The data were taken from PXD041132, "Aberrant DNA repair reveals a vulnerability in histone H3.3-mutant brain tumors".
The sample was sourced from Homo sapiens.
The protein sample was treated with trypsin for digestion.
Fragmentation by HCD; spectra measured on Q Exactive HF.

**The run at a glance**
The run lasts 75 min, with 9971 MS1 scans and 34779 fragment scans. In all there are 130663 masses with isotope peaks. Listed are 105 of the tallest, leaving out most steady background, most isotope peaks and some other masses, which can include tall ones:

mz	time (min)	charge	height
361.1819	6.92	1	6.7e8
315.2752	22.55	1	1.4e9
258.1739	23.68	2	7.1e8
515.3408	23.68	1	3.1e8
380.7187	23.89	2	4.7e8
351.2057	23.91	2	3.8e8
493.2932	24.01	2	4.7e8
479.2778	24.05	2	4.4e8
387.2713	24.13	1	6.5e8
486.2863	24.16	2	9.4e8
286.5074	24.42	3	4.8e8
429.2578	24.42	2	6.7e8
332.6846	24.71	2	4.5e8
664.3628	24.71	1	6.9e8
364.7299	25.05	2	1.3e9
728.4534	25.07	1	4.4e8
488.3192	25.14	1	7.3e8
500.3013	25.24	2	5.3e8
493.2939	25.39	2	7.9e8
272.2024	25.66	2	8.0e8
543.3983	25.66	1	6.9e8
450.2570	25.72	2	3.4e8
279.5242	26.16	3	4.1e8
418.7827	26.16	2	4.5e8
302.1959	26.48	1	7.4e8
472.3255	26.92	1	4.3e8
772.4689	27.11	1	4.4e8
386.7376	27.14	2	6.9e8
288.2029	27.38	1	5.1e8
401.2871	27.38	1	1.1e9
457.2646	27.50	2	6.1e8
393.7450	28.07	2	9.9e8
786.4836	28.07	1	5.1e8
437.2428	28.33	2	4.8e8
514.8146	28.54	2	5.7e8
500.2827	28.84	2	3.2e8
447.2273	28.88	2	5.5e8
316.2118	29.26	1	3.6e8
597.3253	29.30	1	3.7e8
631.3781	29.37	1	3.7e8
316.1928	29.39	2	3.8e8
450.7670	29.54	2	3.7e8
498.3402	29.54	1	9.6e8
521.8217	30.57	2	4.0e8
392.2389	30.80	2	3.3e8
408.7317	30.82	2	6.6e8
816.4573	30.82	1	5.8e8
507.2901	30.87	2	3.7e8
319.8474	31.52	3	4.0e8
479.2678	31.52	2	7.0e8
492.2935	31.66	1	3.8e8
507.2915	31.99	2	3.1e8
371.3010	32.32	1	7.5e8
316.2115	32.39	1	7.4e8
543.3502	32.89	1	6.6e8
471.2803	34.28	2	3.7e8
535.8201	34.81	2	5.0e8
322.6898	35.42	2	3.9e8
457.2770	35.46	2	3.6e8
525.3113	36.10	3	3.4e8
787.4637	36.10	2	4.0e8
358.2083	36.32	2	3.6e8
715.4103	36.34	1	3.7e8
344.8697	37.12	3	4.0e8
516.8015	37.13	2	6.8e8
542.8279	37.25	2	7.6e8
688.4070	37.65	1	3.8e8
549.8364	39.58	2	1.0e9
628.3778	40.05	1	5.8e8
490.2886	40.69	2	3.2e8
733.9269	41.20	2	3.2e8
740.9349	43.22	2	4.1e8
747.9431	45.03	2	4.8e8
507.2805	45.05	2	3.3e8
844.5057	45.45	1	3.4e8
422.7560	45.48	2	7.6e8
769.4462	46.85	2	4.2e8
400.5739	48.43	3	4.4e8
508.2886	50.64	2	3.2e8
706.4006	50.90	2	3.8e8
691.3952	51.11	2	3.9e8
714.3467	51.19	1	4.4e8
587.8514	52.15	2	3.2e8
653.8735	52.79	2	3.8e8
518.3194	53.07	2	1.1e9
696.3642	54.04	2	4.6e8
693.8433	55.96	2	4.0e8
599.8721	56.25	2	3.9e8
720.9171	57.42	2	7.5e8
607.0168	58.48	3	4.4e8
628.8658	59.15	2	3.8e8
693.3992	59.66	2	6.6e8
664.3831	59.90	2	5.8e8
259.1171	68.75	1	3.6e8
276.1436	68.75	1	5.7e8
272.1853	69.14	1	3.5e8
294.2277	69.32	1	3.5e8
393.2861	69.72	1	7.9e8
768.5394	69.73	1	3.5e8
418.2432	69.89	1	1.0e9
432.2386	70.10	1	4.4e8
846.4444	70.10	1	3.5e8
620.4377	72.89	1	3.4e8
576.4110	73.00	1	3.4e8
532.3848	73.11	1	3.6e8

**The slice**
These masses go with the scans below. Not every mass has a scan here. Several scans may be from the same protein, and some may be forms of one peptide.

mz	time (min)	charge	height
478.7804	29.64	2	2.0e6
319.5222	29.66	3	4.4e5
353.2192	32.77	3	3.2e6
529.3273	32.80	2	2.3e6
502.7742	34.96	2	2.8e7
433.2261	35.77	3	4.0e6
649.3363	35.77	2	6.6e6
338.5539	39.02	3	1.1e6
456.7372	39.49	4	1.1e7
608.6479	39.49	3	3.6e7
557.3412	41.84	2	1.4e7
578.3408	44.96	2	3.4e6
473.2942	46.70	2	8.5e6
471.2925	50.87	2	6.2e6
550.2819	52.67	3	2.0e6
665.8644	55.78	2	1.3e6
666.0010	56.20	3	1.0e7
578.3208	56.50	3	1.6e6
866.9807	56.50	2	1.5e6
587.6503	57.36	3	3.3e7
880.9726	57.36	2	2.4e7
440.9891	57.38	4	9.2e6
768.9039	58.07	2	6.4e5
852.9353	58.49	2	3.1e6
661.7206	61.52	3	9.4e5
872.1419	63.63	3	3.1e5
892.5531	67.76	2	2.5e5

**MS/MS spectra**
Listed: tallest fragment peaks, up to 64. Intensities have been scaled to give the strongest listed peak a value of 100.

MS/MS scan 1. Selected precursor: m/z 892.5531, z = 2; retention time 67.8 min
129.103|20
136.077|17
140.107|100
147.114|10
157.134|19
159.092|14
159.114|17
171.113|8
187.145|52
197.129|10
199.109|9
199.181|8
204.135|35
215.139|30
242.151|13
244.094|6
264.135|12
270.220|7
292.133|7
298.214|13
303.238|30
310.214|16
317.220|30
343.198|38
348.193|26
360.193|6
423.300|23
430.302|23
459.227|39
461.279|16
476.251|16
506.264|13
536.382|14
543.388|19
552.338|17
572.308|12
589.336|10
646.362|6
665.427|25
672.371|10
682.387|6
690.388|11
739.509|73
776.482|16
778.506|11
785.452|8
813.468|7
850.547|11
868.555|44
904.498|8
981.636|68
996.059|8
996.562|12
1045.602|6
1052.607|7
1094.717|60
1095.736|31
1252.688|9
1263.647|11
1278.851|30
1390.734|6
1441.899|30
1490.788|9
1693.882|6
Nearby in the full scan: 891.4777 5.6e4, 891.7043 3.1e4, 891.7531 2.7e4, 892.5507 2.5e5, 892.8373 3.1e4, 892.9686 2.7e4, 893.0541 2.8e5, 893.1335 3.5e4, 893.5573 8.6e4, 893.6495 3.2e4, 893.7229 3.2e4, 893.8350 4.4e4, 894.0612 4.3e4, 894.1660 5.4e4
Assigned peaks:
147.114  y1+
204.135  y2+
317.220  y3+
430.302  y4+
543.388  y5+
739.509  y7+
868.555  y8+
981.636  y9+
1094.717  y10+
1278.851  y11+
1441.899  y12+
215.139  b2+
343.198  b3+
506.264  b4+
690.388  b5+
1045.602  b8+
129.103  y1-H2O+
850.547  y8-H2O+
776.482  y13-H2O++
197.129  b2-H2O+
672.371  b5-H2O+
785.452  b6-H2O+
187.145  a2+
171.113  internal-LG
242.151  internal-LQ
264.135  internal-QY-CO
270.220  internal-K(prop)L-CO
292.133  internal-QY
298.214  internal-K(prop)L
310.214  internal-PVL
348.193  internal-YK(prop)
423.300  internal-PVLL
461.279  internal-YK(prop)L
476.251  internal-QYK(prop)
536.382  internal-PVLLL
589.336  internal-LQYK(prop)
136.077  imm Y
Peptide: TLQYK(prop)LLEPVLLLGK 90%

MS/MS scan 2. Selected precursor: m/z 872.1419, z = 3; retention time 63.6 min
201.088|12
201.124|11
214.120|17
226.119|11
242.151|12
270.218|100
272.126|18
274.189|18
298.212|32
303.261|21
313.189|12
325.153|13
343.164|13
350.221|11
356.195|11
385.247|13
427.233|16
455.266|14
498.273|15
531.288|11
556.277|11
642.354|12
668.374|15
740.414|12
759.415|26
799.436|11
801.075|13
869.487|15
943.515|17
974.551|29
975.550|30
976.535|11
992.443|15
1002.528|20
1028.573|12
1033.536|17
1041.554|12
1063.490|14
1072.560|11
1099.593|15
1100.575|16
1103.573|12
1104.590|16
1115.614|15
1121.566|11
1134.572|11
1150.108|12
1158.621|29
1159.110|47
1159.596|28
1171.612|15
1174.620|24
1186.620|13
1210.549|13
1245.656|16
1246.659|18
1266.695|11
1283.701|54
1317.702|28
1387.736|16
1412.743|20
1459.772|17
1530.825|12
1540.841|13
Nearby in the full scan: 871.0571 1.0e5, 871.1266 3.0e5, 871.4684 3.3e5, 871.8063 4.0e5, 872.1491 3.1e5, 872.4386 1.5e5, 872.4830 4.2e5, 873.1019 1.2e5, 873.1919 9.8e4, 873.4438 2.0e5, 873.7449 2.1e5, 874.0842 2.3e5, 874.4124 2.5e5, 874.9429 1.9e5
Assigned peaks:
1002.528  y9+
1115.614  y10+
1283.701  y12+
642.354  y12++
1412.743  y13+
1540.841  y14+
1158.621  y21++
298.212  b2+
385.247  b3+
1150.108  y21-NH3++
270.218  a2+
Peptide: K(prop)ISELDAFLKEPALNEANLSNLK picked at isotope +1 40%

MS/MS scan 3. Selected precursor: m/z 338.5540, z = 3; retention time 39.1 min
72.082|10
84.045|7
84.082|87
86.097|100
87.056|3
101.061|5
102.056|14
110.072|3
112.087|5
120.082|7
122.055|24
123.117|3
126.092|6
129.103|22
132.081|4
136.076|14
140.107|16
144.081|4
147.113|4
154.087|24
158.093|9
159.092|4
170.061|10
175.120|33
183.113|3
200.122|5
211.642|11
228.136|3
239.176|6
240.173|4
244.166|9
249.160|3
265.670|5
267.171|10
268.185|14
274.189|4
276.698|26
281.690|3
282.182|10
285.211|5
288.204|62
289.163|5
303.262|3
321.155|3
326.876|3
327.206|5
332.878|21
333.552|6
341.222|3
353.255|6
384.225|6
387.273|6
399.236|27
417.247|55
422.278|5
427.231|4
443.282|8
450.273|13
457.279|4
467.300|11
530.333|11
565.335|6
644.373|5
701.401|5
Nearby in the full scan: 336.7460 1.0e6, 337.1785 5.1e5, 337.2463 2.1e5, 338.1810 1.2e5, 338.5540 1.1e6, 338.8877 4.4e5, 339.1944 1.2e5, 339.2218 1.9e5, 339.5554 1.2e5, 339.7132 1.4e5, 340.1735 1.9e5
Assigned peaks:
175.120  y1+
288.204  y2+
417.247  y3+
530.333  y4+
265.670  y4++
644.373  y5+
443.282  y7++
129.103  b2++
158.093  y1-NH3+
399.236  y3-H2O+
200.122  y3-H2O++
240.173  b2-NH3+
353.255  b3-NH3+
467.300  b4-NH3+
332.878  prec-NH3+++
228.136  internal-IN
341.222  internal-INL
84.045  imm E-H2O
84.082  imm K-NH3
86.097  imm L/I
87.056  imm N
102.056  imm E
112.087  imm R-NH3
Peptide: KKINLELR 99%

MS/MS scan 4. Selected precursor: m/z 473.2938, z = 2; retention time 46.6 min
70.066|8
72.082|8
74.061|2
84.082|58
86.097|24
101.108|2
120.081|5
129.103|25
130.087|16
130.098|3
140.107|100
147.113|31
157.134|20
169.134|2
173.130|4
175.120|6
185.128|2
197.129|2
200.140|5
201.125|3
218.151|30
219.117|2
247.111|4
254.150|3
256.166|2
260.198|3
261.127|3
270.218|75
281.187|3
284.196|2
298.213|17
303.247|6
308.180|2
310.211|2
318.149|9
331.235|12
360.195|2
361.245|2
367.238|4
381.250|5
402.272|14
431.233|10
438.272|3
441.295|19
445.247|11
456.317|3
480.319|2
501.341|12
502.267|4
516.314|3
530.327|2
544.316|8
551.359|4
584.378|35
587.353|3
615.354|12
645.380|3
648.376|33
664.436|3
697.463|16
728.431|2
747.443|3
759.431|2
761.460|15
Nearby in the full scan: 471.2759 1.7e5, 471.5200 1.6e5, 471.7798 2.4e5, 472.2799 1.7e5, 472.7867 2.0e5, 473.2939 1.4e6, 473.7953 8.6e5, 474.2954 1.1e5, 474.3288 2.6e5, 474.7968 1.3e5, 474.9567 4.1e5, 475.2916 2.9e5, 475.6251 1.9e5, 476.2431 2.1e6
Assigned peaks:
147.113  y1+
218.151  y2+
331.235  y3+
402.272  y4+
501.341  y5+
648.376  y6+
761.460  y7+
298.213  b2+
445.247  b3+
544.316  b4+
615.354  b5+
308.180  b5++
129.103  y1-H2O+
130.087  y1-NH3+
200.140  y2-H2O+
201.125  y2-NH3+
584.378  y6-CH4SO+
697.463  y7-CH4SO+
281.187  b2-NH3+
381.250  b3-CH4SO+
480.319  b4-CH4SO+
551.359  b5-CH4SO+
664.436  b6-CH4SO+
157.134  a1+
270.218  a2+
441.295  prec-CH4SO++
185.128  internal-AL
219.117  internal-M(ox)V-CO
247.111  internal-M(ox)V
256.166  internal-ALA
261.127  internal-LM(ox)
284.196  internal-VAL
318.149  internal-M(ox)VA
360.195  internal-LM(ox)V
431.233  internal-LM(ox)VA
72.082  imm V
84.082  imm K-NH3
86.097  imm L/I
101.108  imm K
Peptide: K(prop)LM(ox)VALAK 65%; or (prop)-KLM(ox)VALAK 25%
Same sequence; the site is what is uncertain.

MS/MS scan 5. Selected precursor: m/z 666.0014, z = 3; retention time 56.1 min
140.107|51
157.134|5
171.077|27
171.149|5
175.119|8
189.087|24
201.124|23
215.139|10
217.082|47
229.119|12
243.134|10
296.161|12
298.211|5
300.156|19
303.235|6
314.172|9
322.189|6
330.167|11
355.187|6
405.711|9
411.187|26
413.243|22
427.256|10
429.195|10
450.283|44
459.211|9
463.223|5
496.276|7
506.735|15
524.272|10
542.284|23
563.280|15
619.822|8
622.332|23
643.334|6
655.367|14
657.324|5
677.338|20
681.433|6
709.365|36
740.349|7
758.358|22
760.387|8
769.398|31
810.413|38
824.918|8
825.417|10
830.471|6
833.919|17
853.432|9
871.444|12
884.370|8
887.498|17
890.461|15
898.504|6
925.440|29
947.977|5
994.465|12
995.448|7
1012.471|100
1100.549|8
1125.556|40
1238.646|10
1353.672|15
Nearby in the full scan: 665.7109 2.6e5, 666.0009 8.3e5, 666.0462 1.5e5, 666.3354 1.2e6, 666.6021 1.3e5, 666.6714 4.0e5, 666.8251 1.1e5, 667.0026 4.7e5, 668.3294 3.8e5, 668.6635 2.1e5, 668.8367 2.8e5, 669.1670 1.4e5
Assigned peaks:
450.283  y3+
622.332  y5+
709.365  y6+
355.187  y6++
810.413  y7+
405.711  y7++
925.440  y8+
463.223  y8++
1012.471  y9+
506.735  y9++
1125.556  y10+
563.280  y10++
1238.646  y11+
619.822  y11++
1353.672  y12+
677.338  y12++
769.398  y13++
833.919  y14++
890.461  y15++
947.977  y16++
217.082  b2+
330.167  b3+
459.211  b4+
643.334  b5+
758.358  b6+
871.444  b7+
994.465  y9-H2O+
995.448  y9-NH3+
760.387  y13-H2O++
824.918  y14-H2O++
740.349  b6-H2O+
853.432  b7-H2O+
189.087  a2+
201.124  internal-IS
215.139  internal-LE-CO
229.119  internal-DL
243.134  internal-LE
296.161  internal-EK(prop)-H2O
300.156  internal-K(prop)D
314.172  internal-EK(prop)
413.243  internal-K(prop)DI
427.256  internal-LEK(prop)
542.284  internal-DLEK(prop)
825.417  y14-H2O++ isotope
Peptide: TDLEK(prop)DIISDTSGDFRK 90%

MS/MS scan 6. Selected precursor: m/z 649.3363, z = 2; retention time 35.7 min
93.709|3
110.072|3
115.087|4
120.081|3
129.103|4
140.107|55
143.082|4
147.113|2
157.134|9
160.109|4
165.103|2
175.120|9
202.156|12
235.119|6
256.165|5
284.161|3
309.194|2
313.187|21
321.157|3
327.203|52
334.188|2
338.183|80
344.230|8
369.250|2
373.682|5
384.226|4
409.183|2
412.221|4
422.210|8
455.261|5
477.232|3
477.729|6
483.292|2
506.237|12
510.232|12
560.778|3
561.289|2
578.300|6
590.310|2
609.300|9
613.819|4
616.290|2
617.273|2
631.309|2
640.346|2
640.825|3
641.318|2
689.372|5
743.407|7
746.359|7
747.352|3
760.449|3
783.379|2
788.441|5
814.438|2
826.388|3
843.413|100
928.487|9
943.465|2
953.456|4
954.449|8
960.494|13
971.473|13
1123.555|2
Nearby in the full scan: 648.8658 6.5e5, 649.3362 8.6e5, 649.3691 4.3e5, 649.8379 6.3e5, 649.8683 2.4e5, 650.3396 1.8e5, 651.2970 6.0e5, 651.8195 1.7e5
Assigned peaks:
175.120  y1+
338.183  y2+
510.232  y4+
609.300  y5+
746.359  y6+
373.682  y6++
843.413  y7+
422.210  y7++
971.473  y8+
578.300  y9++
613.819  y10++
143.082  b2+
327.203  b3+
455.261  b4+
689.372  b6+
788.441  b7+
960.494  b9+
1123.555  b10+
321.157  y2-NH3+
826.388  y7-NH3+
953.456  y8-H2O+
954.449  y8-NH3+
477.232  y8-H2O++
477.729  y8-NH3++
309.194  b3-H2O+
943.465  b9-NH3+
115.087  a2+
760.449  a7+
640.825  prec-NH3++
235.119  internal-PH
256.165  internal-AK(prop)
313.187  internal-K(prop)Q
334.188  internal-PHV
384.226  internal-AK(prop)Q
409.183  internal-HVGD
506.237  internal-PHVGD
110.072  imm H
Peptide: AAK(prop)QPHVGDYR 90%

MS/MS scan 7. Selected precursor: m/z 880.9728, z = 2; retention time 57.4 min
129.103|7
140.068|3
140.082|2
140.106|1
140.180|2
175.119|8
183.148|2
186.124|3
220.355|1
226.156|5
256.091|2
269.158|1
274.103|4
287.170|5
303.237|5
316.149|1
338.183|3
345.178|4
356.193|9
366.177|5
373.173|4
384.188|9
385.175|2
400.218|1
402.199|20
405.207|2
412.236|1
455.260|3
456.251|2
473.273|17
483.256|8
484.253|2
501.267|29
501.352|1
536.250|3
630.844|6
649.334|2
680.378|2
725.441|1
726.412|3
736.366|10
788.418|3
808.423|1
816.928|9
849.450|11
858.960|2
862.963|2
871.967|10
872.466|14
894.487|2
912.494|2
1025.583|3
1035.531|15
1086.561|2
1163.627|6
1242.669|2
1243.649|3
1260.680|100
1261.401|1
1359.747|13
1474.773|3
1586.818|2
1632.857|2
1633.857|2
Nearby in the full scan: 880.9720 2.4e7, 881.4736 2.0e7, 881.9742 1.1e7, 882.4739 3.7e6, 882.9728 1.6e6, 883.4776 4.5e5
Assigned peaks:
175.119  y1+
405.207  y3+
536.250  y4+
649.334  y5+
736.366  y6+
849.450  y7+
1035.531  y8+
1163.627  y9+
1260.680  y10+
630.844  y10++
1359.747  y11+
680.378  y11++
1474.773  y12+
788.418  y13++
1632.857  y14+
816.928  y14++
186.124  b2+
287.170  b3+
402.199  b4+
501.267  b5+
726.412  b7+
912.494  b8+
1025.583  b9+
1586.818  b14+
1242.669  y10-H2O+
1243.649  y10-NH3+
269.158  b3-H2O+
384.188  b4-H2O+
385.175  b4-NH3+
483.256  b5-H2O+
894.487  b8-H2O+
473.273  a5+
871.967  prec-H2O++
872.466  prec-NH3++
226.156  internal-PK
256.091  internal-GTD-H2O
274.103  internal-GTD
316.149  internal-TDV
373.173  internal-GTDV
412.236  internal-PKW
1633.857  y14+ isotope
Peptide: KGTDVPKWISIMTER 99%

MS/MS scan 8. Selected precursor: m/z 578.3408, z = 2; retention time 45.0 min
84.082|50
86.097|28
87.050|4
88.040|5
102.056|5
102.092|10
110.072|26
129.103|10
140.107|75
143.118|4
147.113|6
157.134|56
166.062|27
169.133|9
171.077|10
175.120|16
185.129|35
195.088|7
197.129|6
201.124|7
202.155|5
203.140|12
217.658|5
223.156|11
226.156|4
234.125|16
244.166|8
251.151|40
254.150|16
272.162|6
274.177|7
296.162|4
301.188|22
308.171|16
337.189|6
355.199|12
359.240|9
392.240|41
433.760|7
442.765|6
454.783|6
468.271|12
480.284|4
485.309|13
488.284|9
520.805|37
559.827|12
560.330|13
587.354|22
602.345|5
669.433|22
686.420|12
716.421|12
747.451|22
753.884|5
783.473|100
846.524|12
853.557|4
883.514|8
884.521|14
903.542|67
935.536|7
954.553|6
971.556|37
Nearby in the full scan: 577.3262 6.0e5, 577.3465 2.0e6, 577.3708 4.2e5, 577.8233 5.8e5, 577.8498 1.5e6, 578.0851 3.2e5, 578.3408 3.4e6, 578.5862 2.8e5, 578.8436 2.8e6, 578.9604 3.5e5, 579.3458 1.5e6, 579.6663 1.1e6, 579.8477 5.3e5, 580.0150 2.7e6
Assigned peaks:
175.120  y1+
359.240  y2+
488.284  y3+
587.354  y4+
686.420  y5+
783.473  y6+
392.240  y6++
884.521  y7+
442.765  y7++
971.556  y8+
185.129  b2+
272.162  b3+
433.760  y7-H2O++
254.150  b3-H2O+
355.199  b4-H2O+
157.134  a2+
244.166  a3+
86.097  imm L/I
102.056  imm E
Peptide: ALSTPVVEK(prop)R 90%

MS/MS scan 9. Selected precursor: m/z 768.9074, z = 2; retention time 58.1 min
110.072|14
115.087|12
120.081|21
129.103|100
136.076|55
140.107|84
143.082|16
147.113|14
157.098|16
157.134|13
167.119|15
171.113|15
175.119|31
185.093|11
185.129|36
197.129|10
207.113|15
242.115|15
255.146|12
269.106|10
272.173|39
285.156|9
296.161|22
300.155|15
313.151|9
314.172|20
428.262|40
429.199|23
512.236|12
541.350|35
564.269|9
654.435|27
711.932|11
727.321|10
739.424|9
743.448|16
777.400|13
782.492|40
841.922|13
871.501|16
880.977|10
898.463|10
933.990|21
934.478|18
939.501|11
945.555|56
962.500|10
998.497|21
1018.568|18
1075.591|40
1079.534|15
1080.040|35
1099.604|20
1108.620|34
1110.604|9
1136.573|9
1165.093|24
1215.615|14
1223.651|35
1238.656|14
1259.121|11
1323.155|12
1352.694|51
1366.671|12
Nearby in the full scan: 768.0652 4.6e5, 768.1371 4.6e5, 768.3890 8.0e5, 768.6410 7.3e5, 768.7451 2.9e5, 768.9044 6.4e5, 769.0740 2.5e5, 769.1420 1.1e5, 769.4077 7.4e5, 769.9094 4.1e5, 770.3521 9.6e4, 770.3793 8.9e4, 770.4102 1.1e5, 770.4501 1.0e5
Assigned peaks:
175.119  y1+
272.173  y2+
428.262  y4+
541.350  y5+
654.435  y6+
782.492  y7+
945.555  y8+
1108.620  y9+
1223.651  y10+
1352.694  y11+
185.129  b1+
314.172  b2+
429.199  b3+
255.146  y2-NH3+
296.161  b2-H2O+
157.134  a1+
129.103  internal-GV-CO
157.098  internal-GV
171.113  internal-LG
197.129  internal-VP
136.076  imm Y
Peptide: (prop)-KEDYYQILGVPR 60%; or K(prop)EDYYQILGVPR 25%
Same sequence; the site is what is uncertain.

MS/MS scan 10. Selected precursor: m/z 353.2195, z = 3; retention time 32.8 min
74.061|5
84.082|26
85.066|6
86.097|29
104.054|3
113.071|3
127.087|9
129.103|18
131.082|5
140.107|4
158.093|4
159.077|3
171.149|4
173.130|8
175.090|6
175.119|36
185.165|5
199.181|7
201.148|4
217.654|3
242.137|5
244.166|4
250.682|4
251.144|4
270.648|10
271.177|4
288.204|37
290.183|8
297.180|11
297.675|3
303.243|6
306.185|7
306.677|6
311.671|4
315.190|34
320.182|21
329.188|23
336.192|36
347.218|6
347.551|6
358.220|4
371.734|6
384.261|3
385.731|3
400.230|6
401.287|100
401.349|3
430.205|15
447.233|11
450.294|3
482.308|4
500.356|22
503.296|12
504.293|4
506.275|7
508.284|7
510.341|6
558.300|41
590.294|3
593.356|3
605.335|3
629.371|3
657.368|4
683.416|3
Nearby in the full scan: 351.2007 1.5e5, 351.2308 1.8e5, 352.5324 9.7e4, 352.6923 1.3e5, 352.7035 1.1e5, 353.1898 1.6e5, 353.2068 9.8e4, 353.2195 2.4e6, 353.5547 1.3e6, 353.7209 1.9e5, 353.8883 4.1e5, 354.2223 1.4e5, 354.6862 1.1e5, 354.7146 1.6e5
Assigned peaks:
175.119  y1+
288.204  y2+
401.287  y3+
201.148  y3++
500.356  y4+
250.682  y4++
450.294  y7++
159.077  b2+
158.093  b3++
430.205  b4+
558.300  b5+
657.368  b6+
329.188  b6++
385.731  b7++
271.177  y2-NH3+
384.261  y3-NH3+
270.648  b5-H2O++
320.182  b6-H2O++
131.082  a2+
629.371  a6+
347.218  prec-H2O+++
400.230  internal-RDK
74.061  imm T
84.082  imm K-NH3
86.097  imm L/I
347.551  prec-H2O+++ isotope
Peptide: GTRDKVLIR 99%

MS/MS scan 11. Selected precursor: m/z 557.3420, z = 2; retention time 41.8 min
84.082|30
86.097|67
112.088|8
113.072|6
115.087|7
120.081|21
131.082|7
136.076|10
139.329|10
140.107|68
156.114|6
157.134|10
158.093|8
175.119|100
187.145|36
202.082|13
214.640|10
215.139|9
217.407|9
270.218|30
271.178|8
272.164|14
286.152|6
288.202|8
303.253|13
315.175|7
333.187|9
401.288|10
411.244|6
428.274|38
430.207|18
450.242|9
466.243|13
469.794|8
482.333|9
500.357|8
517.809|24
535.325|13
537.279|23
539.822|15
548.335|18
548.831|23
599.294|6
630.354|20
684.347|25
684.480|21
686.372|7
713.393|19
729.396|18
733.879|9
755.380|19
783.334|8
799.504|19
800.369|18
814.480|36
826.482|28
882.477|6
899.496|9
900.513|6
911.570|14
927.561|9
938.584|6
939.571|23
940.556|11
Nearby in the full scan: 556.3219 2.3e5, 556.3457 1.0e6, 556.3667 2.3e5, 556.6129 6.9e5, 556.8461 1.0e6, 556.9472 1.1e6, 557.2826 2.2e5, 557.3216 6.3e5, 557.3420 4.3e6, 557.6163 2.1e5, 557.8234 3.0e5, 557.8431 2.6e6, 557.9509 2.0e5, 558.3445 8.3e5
Relative to scan 10, this peptide measures about 56.03 Da heavier. Recurring here: scan 10's b4+, y1+, y2+, y3+ and y4+. Moved by the same mass: that scan's b6+ to 713.393.
Assigned peaks:
175.119  y1+
288.202  y2+
401.288  y3+
500.357  y4+
684.480  y5+
799.504  y6+
315.175  b3+
430.207  b4+
713.393  b6+
826.482  b7+
939.571  b8+
158.093  y1-NH3+
271.178  y2-NH3+
938.584  y7-NH3+
469.794  y7-NH3++
131.082  a2+
911.570  a8+
548.335  prec-H2O++
548.831  prec-NH3++
86.097  imm L/I
112.088  imm R-NH3
Peptide: GTRDK(prop)VLIR 90%

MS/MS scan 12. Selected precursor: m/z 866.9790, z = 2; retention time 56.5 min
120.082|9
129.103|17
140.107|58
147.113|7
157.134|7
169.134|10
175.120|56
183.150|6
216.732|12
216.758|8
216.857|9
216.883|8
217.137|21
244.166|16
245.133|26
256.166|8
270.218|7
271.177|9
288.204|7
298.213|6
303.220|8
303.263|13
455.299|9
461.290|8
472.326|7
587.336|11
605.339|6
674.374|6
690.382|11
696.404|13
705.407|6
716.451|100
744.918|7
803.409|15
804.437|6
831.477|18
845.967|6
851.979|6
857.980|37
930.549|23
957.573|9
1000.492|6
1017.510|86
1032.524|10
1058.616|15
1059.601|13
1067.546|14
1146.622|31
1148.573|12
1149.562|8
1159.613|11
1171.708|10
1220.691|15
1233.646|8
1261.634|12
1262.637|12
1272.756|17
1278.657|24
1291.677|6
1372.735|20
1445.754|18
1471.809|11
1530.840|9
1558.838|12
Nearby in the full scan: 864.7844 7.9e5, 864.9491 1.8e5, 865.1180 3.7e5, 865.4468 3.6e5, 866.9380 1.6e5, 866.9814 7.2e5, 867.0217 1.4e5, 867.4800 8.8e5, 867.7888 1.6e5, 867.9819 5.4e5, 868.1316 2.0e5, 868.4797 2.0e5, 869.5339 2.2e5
Assigned peaks:
175.120  y1+
288.204  y2+
472.326  y3+
716.451  y5+
831.477  y6+
930.549  y7+
1059.601  y8+
1146.622  y9+
744.918  y12++
245.133  b2+
587.336  b5+
674.374  b6+
803.409  b7+
1017.510  b9+
1261.634  b11+
1445.754  b12+
1558.838  b13+
271.177  y2-NH3+
455.299  y3-NH3+
1372.735  y11-NH3+
1471.809  y12-NH3+
217.137  a2+
1233.646  a11+
1530.840  a13+
857.980  prec-H2O++
270.218  internal-LK(prop)-CO
298.213  internal-LK(prop)
1262.637  b11+ isotope
Peptide: IMVSRSEVDMLK(prop)IR 90%

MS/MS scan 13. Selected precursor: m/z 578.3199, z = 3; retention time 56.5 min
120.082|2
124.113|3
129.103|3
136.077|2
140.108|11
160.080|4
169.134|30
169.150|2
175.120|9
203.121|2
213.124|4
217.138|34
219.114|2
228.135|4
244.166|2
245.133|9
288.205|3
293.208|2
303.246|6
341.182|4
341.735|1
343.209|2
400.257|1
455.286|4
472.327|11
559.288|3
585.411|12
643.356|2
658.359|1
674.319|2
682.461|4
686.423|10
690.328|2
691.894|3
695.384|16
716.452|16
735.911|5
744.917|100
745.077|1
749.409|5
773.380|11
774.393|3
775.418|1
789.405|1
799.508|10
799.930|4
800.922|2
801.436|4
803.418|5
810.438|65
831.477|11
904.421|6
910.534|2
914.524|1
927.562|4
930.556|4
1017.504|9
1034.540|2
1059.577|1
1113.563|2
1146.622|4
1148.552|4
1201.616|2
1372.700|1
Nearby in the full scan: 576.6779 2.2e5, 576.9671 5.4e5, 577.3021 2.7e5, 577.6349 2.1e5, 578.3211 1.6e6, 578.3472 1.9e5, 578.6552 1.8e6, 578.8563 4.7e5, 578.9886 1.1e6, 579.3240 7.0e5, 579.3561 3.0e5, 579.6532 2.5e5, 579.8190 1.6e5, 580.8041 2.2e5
Same neutral mass as scan 12, in a different charge state and at about the same time. Shared peaks include scan 12's y1+, y2+, y3+, y5+, y6+, y7+, y9+ and y12++.
Assigned peaks:
175.120  y1+
288.205  y2+
472.327  y3+
585.411  y4+
293.208  y4++
716.452  y5+
831.477  y6+
930.556  y7+
1146.622  y9+
695.384  y11++
744.917  y12++
810.438  y13++
245.133  b2+
803.418  b7+
1017.504  b9+
1148.552  b10+
643.356  y10-NH3++
735.911  y12-H2O++
801.436  y13-H2O++
217.138  a2+
775.418  a7+
343.209  internal-VSR
Peptide: IMVSRSEVDMLK(prop)IR 90%

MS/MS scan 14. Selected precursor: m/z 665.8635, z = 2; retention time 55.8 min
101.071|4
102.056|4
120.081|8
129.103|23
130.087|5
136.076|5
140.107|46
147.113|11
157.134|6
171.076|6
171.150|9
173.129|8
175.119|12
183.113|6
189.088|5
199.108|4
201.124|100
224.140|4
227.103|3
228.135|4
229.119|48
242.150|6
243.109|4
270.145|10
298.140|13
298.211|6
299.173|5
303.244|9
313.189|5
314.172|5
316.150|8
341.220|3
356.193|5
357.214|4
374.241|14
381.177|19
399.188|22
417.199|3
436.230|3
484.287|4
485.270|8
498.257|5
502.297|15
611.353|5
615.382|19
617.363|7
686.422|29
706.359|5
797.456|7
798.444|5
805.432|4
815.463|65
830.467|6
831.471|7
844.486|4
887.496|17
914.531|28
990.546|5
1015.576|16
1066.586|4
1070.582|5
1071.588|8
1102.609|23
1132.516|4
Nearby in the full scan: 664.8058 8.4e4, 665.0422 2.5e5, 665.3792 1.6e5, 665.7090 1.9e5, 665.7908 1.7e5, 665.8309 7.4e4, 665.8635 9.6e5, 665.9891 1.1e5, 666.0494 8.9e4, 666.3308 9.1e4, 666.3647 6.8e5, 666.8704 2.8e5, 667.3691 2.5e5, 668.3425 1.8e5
Assigned peaks:
147.113  y1+
374.241  y3+
502.297  y4+
615.382  y5+
686.422  y6+
815.463  y7+
914.531  y8+
1015.576  y9+
1102.609  y10+
229.119  b2+
316.150  b3+
417.199  b4+
129.103  y1-H2O+
130.087  y1-NH3+
357.214  y3-NH3+
484.287  y4-H2O+
485.270  y4-NH3+
797.456  y7-H2O+
798.444  y7-NH3+
298.140  b3-H2O+
399.188  b4-H2O+
498.257  b5-H2O+
201.124  a2+
171.076  internal-ST-H2O
189.088  internal-ST
228.135  internal-NL
242.150  internal-LQ
243.109  internal-QN
313.189  internal-ALQ
314.172  internal-EAL
356.193  internal-LQN
101.071  imm Q
102.056  imm E
Peptide: DLSTVEALQNLK 99%

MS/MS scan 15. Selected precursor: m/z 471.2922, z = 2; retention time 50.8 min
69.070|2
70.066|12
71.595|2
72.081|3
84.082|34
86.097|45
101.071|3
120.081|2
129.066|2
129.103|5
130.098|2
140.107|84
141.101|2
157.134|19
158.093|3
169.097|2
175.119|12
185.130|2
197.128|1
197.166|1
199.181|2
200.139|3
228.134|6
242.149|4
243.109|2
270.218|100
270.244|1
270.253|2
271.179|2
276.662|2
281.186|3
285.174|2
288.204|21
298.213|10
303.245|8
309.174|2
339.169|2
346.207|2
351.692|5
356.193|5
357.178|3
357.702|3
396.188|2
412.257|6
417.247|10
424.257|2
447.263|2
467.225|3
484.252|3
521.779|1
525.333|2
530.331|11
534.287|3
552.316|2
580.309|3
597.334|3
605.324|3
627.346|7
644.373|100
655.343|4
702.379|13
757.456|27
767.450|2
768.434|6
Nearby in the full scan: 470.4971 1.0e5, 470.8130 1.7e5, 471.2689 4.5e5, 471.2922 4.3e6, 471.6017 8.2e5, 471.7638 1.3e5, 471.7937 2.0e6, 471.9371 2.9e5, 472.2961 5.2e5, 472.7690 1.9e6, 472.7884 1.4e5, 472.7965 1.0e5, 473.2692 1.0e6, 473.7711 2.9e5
Against scan 3, this peptide measures about 72.07 Da lighter. Recurring here: that scan's y1+, y2+, y3+, y4+ and y5+.
Assigned peaks:
175.119  y1+
288.204  y2+
417.247  y3+
530.331  y4+
644.373  y5+
757.456  y6+
298.213  b2+
412.257  b3+
158.093  y1-NH3+
271.179  y2-NH3+
627.346  y5-NH3+
281.186  b2-NH3+
157.134  a1+
270.218  a2+
200.139  internal-IN-CO
228.134  internal-IN
339.169  internal-NLE-H2O
357.178  internal-NLE
86.097  imm L/I
Peptide: K(prop)INLELR 85%

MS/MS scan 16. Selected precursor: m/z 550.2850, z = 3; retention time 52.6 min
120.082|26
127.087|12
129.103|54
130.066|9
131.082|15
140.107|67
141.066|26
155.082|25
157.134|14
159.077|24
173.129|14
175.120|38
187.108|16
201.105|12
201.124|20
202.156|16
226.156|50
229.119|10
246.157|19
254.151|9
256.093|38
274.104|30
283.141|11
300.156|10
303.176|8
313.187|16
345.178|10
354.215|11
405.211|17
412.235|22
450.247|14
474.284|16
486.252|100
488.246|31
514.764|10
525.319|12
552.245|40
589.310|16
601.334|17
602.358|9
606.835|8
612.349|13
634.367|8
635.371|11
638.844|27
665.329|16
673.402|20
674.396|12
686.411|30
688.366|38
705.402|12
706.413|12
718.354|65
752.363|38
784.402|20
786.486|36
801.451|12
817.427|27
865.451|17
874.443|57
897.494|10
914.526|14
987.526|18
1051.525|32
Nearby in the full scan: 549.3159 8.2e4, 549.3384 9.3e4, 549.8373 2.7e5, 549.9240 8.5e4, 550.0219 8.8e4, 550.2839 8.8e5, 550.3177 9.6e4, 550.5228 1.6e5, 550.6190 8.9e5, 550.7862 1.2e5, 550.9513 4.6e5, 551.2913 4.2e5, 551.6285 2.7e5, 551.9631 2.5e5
Against scan 7, this peptide measures about 112.10 Da lighter. Recurring here: that scan's y1+ and y3+. Moved by the same mass: scan 7's y9+ to 1051.525 (y8+ here).
Assigned peaks:
175.120  y1+
405.211  y3+
552.245  y4+
665.329  y5+
752.363  y6+
865.451  y7+
1051.525  y8+
638.844  y10++
688.366  y11++
159.077  b2+
274.104  b3+
784.402  b7+
897.494  b8+
488.246  y4-CH4SO+
601.334  y5-CH4SO+
801.451  y7-CH4SO+
987.526  y8-CH4SO+
141.066  b2-H2O+
256.093  b3-H2O+
131.082  a2+
412.235  internal-PKW
525.319  internal-PKWI
612.349  internal-PKWIS
Peptide: GTDVPKWISIM(ox)TER 99%

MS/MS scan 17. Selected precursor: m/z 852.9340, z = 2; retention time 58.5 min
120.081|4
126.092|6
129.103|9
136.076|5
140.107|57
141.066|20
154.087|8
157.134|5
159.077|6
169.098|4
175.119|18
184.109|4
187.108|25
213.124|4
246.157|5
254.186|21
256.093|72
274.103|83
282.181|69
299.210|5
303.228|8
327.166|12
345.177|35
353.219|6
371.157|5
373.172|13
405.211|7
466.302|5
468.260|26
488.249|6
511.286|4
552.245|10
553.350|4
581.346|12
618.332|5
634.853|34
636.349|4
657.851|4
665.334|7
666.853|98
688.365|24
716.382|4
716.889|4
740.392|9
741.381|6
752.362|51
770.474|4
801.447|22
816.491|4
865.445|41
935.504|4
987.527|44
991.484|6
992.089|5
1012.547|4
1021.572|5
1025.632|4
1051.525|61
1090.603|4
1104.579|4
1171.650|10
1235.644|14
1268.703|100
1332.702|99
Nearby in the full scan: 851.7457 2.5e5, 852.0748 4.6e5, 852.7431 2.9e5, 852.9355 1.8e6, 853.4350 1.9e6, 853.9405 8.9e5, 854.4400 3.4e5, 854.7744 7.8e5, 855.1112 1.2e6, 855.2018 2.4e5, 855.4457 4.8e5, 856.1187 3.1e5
Against scan 16, this peptide measures about 56.02 Da heavier. Shared peaks include scan 16's b3+, y1+, y3+, y4+, y5+, y6+, y7+ and y8+. Shifted by that mass, divided by the ion's charge: scan 16's y10++ to 666.853, y11++ to 716.382.
Assigned peaks:
175.119  y1+
405.211  y3+
552.245  y4+
665.334  y5+
752.362  y6+
865.445  y7+
1051.525  y8+
1235.644  y9+
618.332  y9++
1332.702  y10+
666.853  y10++
716.382  y11++
159.077  b2+
274.103  b3+
373.172  b4+
488.249  y4-CH4SO+
688.365  y6-CH4SO+
801.447  y7-CH4SO+
987.527  y8-CH4SO+
1171.650  y9-CH4SO+
1268.703  y10-CH4SO+
634.853  y10-CH4SO++
657.851  y10-H2O++
141.066  b2-H2O+
256.093  b3-H2O+
935.504  b8-H2O+
345.177  a4+
254.186  internal-PK(prop)-CO
282.181  internal-PK(prop)
468.260  internal-PK(prop)W
581.346  internal-PK(prop)WI
716.889  y11++ isotope
Peptide: GTDVPK(prop)WISIM(ox)TER 90%

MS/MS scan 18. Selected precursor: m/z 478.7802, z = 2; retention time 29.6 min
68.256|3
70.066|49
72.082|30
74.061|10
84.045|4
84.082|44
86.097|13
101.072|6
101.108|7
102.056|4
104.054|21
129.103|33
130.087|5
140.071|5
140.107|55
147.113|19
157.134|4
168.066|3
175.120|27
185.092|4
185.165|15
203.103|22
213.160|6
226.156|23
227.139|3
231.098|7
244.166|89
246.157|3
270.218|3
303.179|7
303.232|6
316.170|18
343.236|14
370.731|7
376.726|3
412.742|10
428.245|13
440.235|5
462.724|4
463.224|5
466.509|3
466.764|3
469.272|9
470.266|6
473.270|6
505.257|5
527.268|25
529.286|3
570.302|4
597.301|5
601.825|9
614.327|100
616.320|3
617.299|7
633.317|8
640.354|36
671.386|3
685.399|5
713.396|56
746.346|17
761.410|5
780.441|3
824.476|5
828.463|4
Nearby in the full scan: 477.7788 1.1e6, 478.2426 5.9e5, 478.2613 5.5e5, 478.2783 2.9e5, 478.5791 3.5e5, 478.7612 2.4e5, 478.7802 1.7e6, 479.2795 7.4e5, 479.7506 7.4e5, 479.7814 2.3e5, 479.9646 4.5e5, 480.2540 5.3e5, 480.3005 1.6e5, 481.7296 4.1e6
Assigned peaks:
147.113  y1+
244.166  y2+
343.236  y3+
614.327  b5+
713.396  b6+
129.103  y1-H2O+
130.087  y1-NH3+
226.156  y2-H2O+
227.139  y2-NH3+
597.301  b5-NH3+
685.399  a6+
470.266  prec-NH3++
70.066  imm P
72.082  imm V
74.061  imm T
84.082  imm K-NH3
101.108  imm K
Peptide: RK(prop)GTDVPK 85%

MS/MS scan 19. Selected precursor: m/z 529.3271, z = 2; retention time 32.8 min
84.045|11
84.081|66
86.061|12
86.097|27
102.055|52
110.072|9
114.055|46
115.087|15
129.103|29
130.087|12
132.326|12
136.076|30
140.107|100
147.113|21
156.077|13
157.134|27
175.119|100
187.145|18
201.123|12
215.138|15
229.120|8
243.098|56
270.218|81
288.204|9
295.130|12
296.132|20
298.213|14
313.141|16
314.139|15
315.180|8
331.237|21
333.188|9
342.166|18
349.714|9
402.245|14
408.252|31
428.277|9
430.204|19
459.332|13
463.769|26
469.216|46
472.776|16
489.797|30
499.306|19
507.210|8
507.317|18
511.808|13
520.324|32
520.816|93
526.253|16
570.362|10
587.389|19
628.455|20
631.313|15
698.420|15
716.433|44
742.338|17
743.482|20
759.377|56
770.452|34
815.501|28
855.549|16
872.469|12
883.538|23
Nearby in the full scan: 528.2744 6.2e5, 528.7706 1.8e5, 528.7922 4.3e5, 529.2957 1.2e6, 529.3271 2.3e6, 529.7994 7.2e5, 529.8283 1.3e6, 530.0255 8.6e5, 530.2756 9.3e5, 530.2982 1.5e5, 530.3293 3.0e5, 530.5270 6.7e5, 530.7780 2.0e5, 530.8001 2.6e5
Same neutral mass as scan 10, in a different charge state and at about the same time. The peaks in common include that scan's b4+, y1+ and y2+.
Assigned peaks:
175.119  y1+
288.204  y2+
628.455  y5+
743.482  y6+
315.180  b3+
430.204  b4+
770.452  b7+
883.538  b8+
855.549  a8+
520.324  prec-H2O++
520.816  prec-NH3++
84.081  imm K-NH3
86.097  imm L/I
Peptide: GTRDKVLIR 90%

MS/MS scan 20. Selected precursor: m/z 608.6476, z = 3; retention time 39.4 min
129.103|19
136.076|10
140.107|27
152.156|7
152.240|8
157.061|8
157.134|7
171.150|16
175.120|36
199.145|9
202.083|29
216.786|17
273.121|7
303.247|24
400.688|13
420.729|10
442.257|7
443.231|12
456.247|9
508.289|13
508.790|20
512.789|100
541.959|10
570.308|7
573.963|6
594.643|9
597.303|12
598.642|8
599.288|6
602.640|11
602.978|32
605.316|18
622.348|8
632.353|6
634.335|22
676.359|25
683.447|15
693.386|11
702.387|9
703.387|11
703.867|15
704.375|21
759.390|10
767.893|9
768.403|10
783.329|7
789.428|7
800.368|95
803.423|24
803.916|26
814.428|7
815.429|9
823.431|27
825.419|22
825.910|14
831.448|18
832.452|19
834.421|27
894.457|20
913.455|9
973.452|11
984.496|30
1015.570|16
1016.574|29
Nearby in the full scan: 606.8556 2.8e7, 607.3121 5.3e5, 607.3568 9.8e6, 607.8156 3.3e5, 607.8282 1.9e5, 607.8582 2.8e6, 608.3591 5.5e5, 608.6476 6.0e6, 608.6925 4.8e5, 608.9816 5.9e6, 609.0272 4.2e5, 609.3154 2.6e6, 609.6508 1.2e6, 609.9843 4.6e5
Assigned peaks:
175.120  y1+
622.348  y4+
693.386  y5+
420.729  y6++
456.247  y7++
512.789  y8++
570.308  y9++
634.335  y10++
202.083  b2+
273.121  b3+
800.368  b7+
400.688  b7++
913.455  b8+
984.496  b9+
825.419  b14++
442.257  y3-NH3+
605.316  y4-NH3+
676.359  y5-NH3+
823.431  y6-NH3+
894.457  y7-NH3+
703.387  y11-H2O++
703.867  y11-NH3++
767.893  y12-NH3++
803.423  y13-NH3++
602.640  prec-H2O+++
602.978  prec-NH3+++
136.076  imm Y
704.375  y11-NH3++ isotope
Peptide: SNAQRQDIAFAYQRR 99%

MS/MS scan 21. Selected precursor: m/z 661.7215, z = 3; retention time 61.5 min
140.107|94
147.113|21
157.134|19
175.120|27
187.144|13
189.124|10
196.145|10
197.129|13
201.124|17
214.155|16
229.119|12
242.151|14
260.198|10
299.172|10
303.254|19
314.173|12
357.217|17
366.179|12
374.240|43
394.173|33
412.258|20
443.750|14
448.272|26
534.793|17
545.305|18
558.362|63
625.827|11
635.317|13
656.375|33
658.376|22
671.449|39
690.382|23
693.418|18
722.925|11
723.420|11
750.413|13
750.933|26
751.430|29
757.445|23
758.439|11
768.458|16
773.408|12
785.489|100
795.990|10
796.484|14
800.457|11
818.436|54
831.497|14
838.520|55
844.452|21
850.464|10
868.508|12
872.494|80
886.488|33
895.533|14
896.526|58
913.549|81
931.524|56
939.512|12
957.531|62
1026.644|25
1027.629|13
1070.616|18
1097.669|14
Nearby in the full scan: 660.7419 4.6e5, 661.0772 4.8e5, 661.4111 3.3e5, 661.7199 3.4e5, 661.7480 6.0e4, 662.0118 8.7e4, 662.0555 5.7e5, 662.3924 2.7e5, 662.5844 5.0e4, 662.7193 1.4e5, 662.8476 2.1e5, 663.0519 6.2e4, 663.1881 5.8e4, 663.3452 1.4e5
Assigned peaks:
147.113  y1+
260.198  y2+
374.240  y3+
558.362  y4+
671.449  y5+
785.489  y6+
913.549  y7+
1026.644  y8+
1097.669  y9+
357.217  b3+
658.376  b6+
757.445  b7+
886.488  b8+
443.750  b8++
957.531  b9+
1070.616  b10+
768.458  y6-NH3+
896.526  y7-NH3+
939.512  b9-H2O+
201.124  internal-LS
214.155  internal-LQ-CO
229.119  internal-DL
242.151  internal-LQ
299.172  internal-K(prop)N
314.173  internal-EAL
412.258  internal-NLK(prop)
Peptide: IKDLSTVEALQNLK(prop)NLK 90%

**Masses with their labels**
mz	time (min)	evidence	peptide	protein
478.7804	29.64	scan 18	RK(prop)GTDVPK	ANXA2 (or a close relative)
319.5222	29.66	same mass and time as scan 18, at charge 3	RK(prop)GTDVPK	ANXA2 (or a close relative)
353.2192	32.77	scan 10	GTRDKVLIR	ANXA2 (or a close relative)
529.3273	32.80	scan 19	GTRDKVLIR	ANXA2 (or a close relative)
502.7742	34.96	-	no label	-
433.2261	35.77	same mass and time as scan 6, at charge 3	AAK(prop)QPHVGDYR	PSME1
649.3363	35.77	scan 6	AAK(prop)QPHVGDYR	PSME1
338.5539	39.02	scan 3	KKINLELR	ANP32E
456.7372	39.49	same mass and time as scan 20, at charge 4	SNAQRQDIAFAYQRR	ANXA2
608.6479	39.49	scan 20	SNAQRQDIAFAYQRR	ANXA2
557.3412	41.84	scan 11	GTRDK(prop)VLIR	ANXA2 (or a close relative)
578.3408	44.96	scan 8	ALSTPVVEK(prop)R	GTF2E2
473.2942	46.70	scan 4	K(prop)LM(ox)VALAK (site uncertain)	ANXA2 (or a close relative)
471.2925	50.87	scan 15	K(prop)INLELR	ANP32E
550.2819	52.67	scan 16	GTDVPKWISIM(ox)TER	ANXA2 (or a close relative)
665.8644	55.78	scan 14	DLSTVEALQNLK	ANP32E
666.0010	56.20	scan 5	TDLEK(prop)DIISDTSGDFRK	ANXA2 (or a close relative)
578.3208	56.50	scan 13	IMVSRSEVDMLK(prop)IR	ANXA2 (or a close relative)
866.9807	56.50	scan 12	IMVSRSEVDMLK(prop)IR	ANXA2 (or a close relative)
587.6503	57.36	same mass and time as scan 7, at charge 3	KGTDVPKWISIMTER	ANXA2 (or a close relative)
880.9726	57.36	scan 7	KGTDVPKWISIMTER	ANXA2 (or a close relative)
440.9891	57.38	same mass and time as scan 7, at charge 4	KGTDVPKWISIMTER	ANXA2 (or a close relative)
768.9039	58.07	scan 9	(prop)-KEDYYQILGVPR (site uncertain)	DNAJA3
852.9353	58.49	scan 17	GTDVPK(prop)WISIM(ox)TER	ANXA2 (or a close relative)
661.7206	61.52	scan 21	IKDLSTVEALQNLK(prop)NLK	ANP32E
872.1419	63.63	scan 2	K(prop)ISELDAFLKEPALNEANLSNLK picked at isotope +1 (only a guess)	PSME1, if the peptide is right
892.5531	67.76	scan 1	TLQYK(prop)LLEPVLLLGK	RPS16

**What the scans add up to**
- Scans 3, 14, 15 and 21: 4 peptides of Acidic leucine-rich nuclear phosphoprotein 32 family member E (ANP32E, Q9BTT0). These scans cover residues 5-12 and 100-116 of its 268 residues.
- Scans 4, 5, 7, 10, 11, 12, 13, 16, 17, 18, 19 and 20: 8 peptides of Annexin A2 (ANXA2, P07355). These scans cover residues 64-78, 153-176, 205-220 and 282-304 of its 339 residues. 7 of the peptides could also come from a close relative.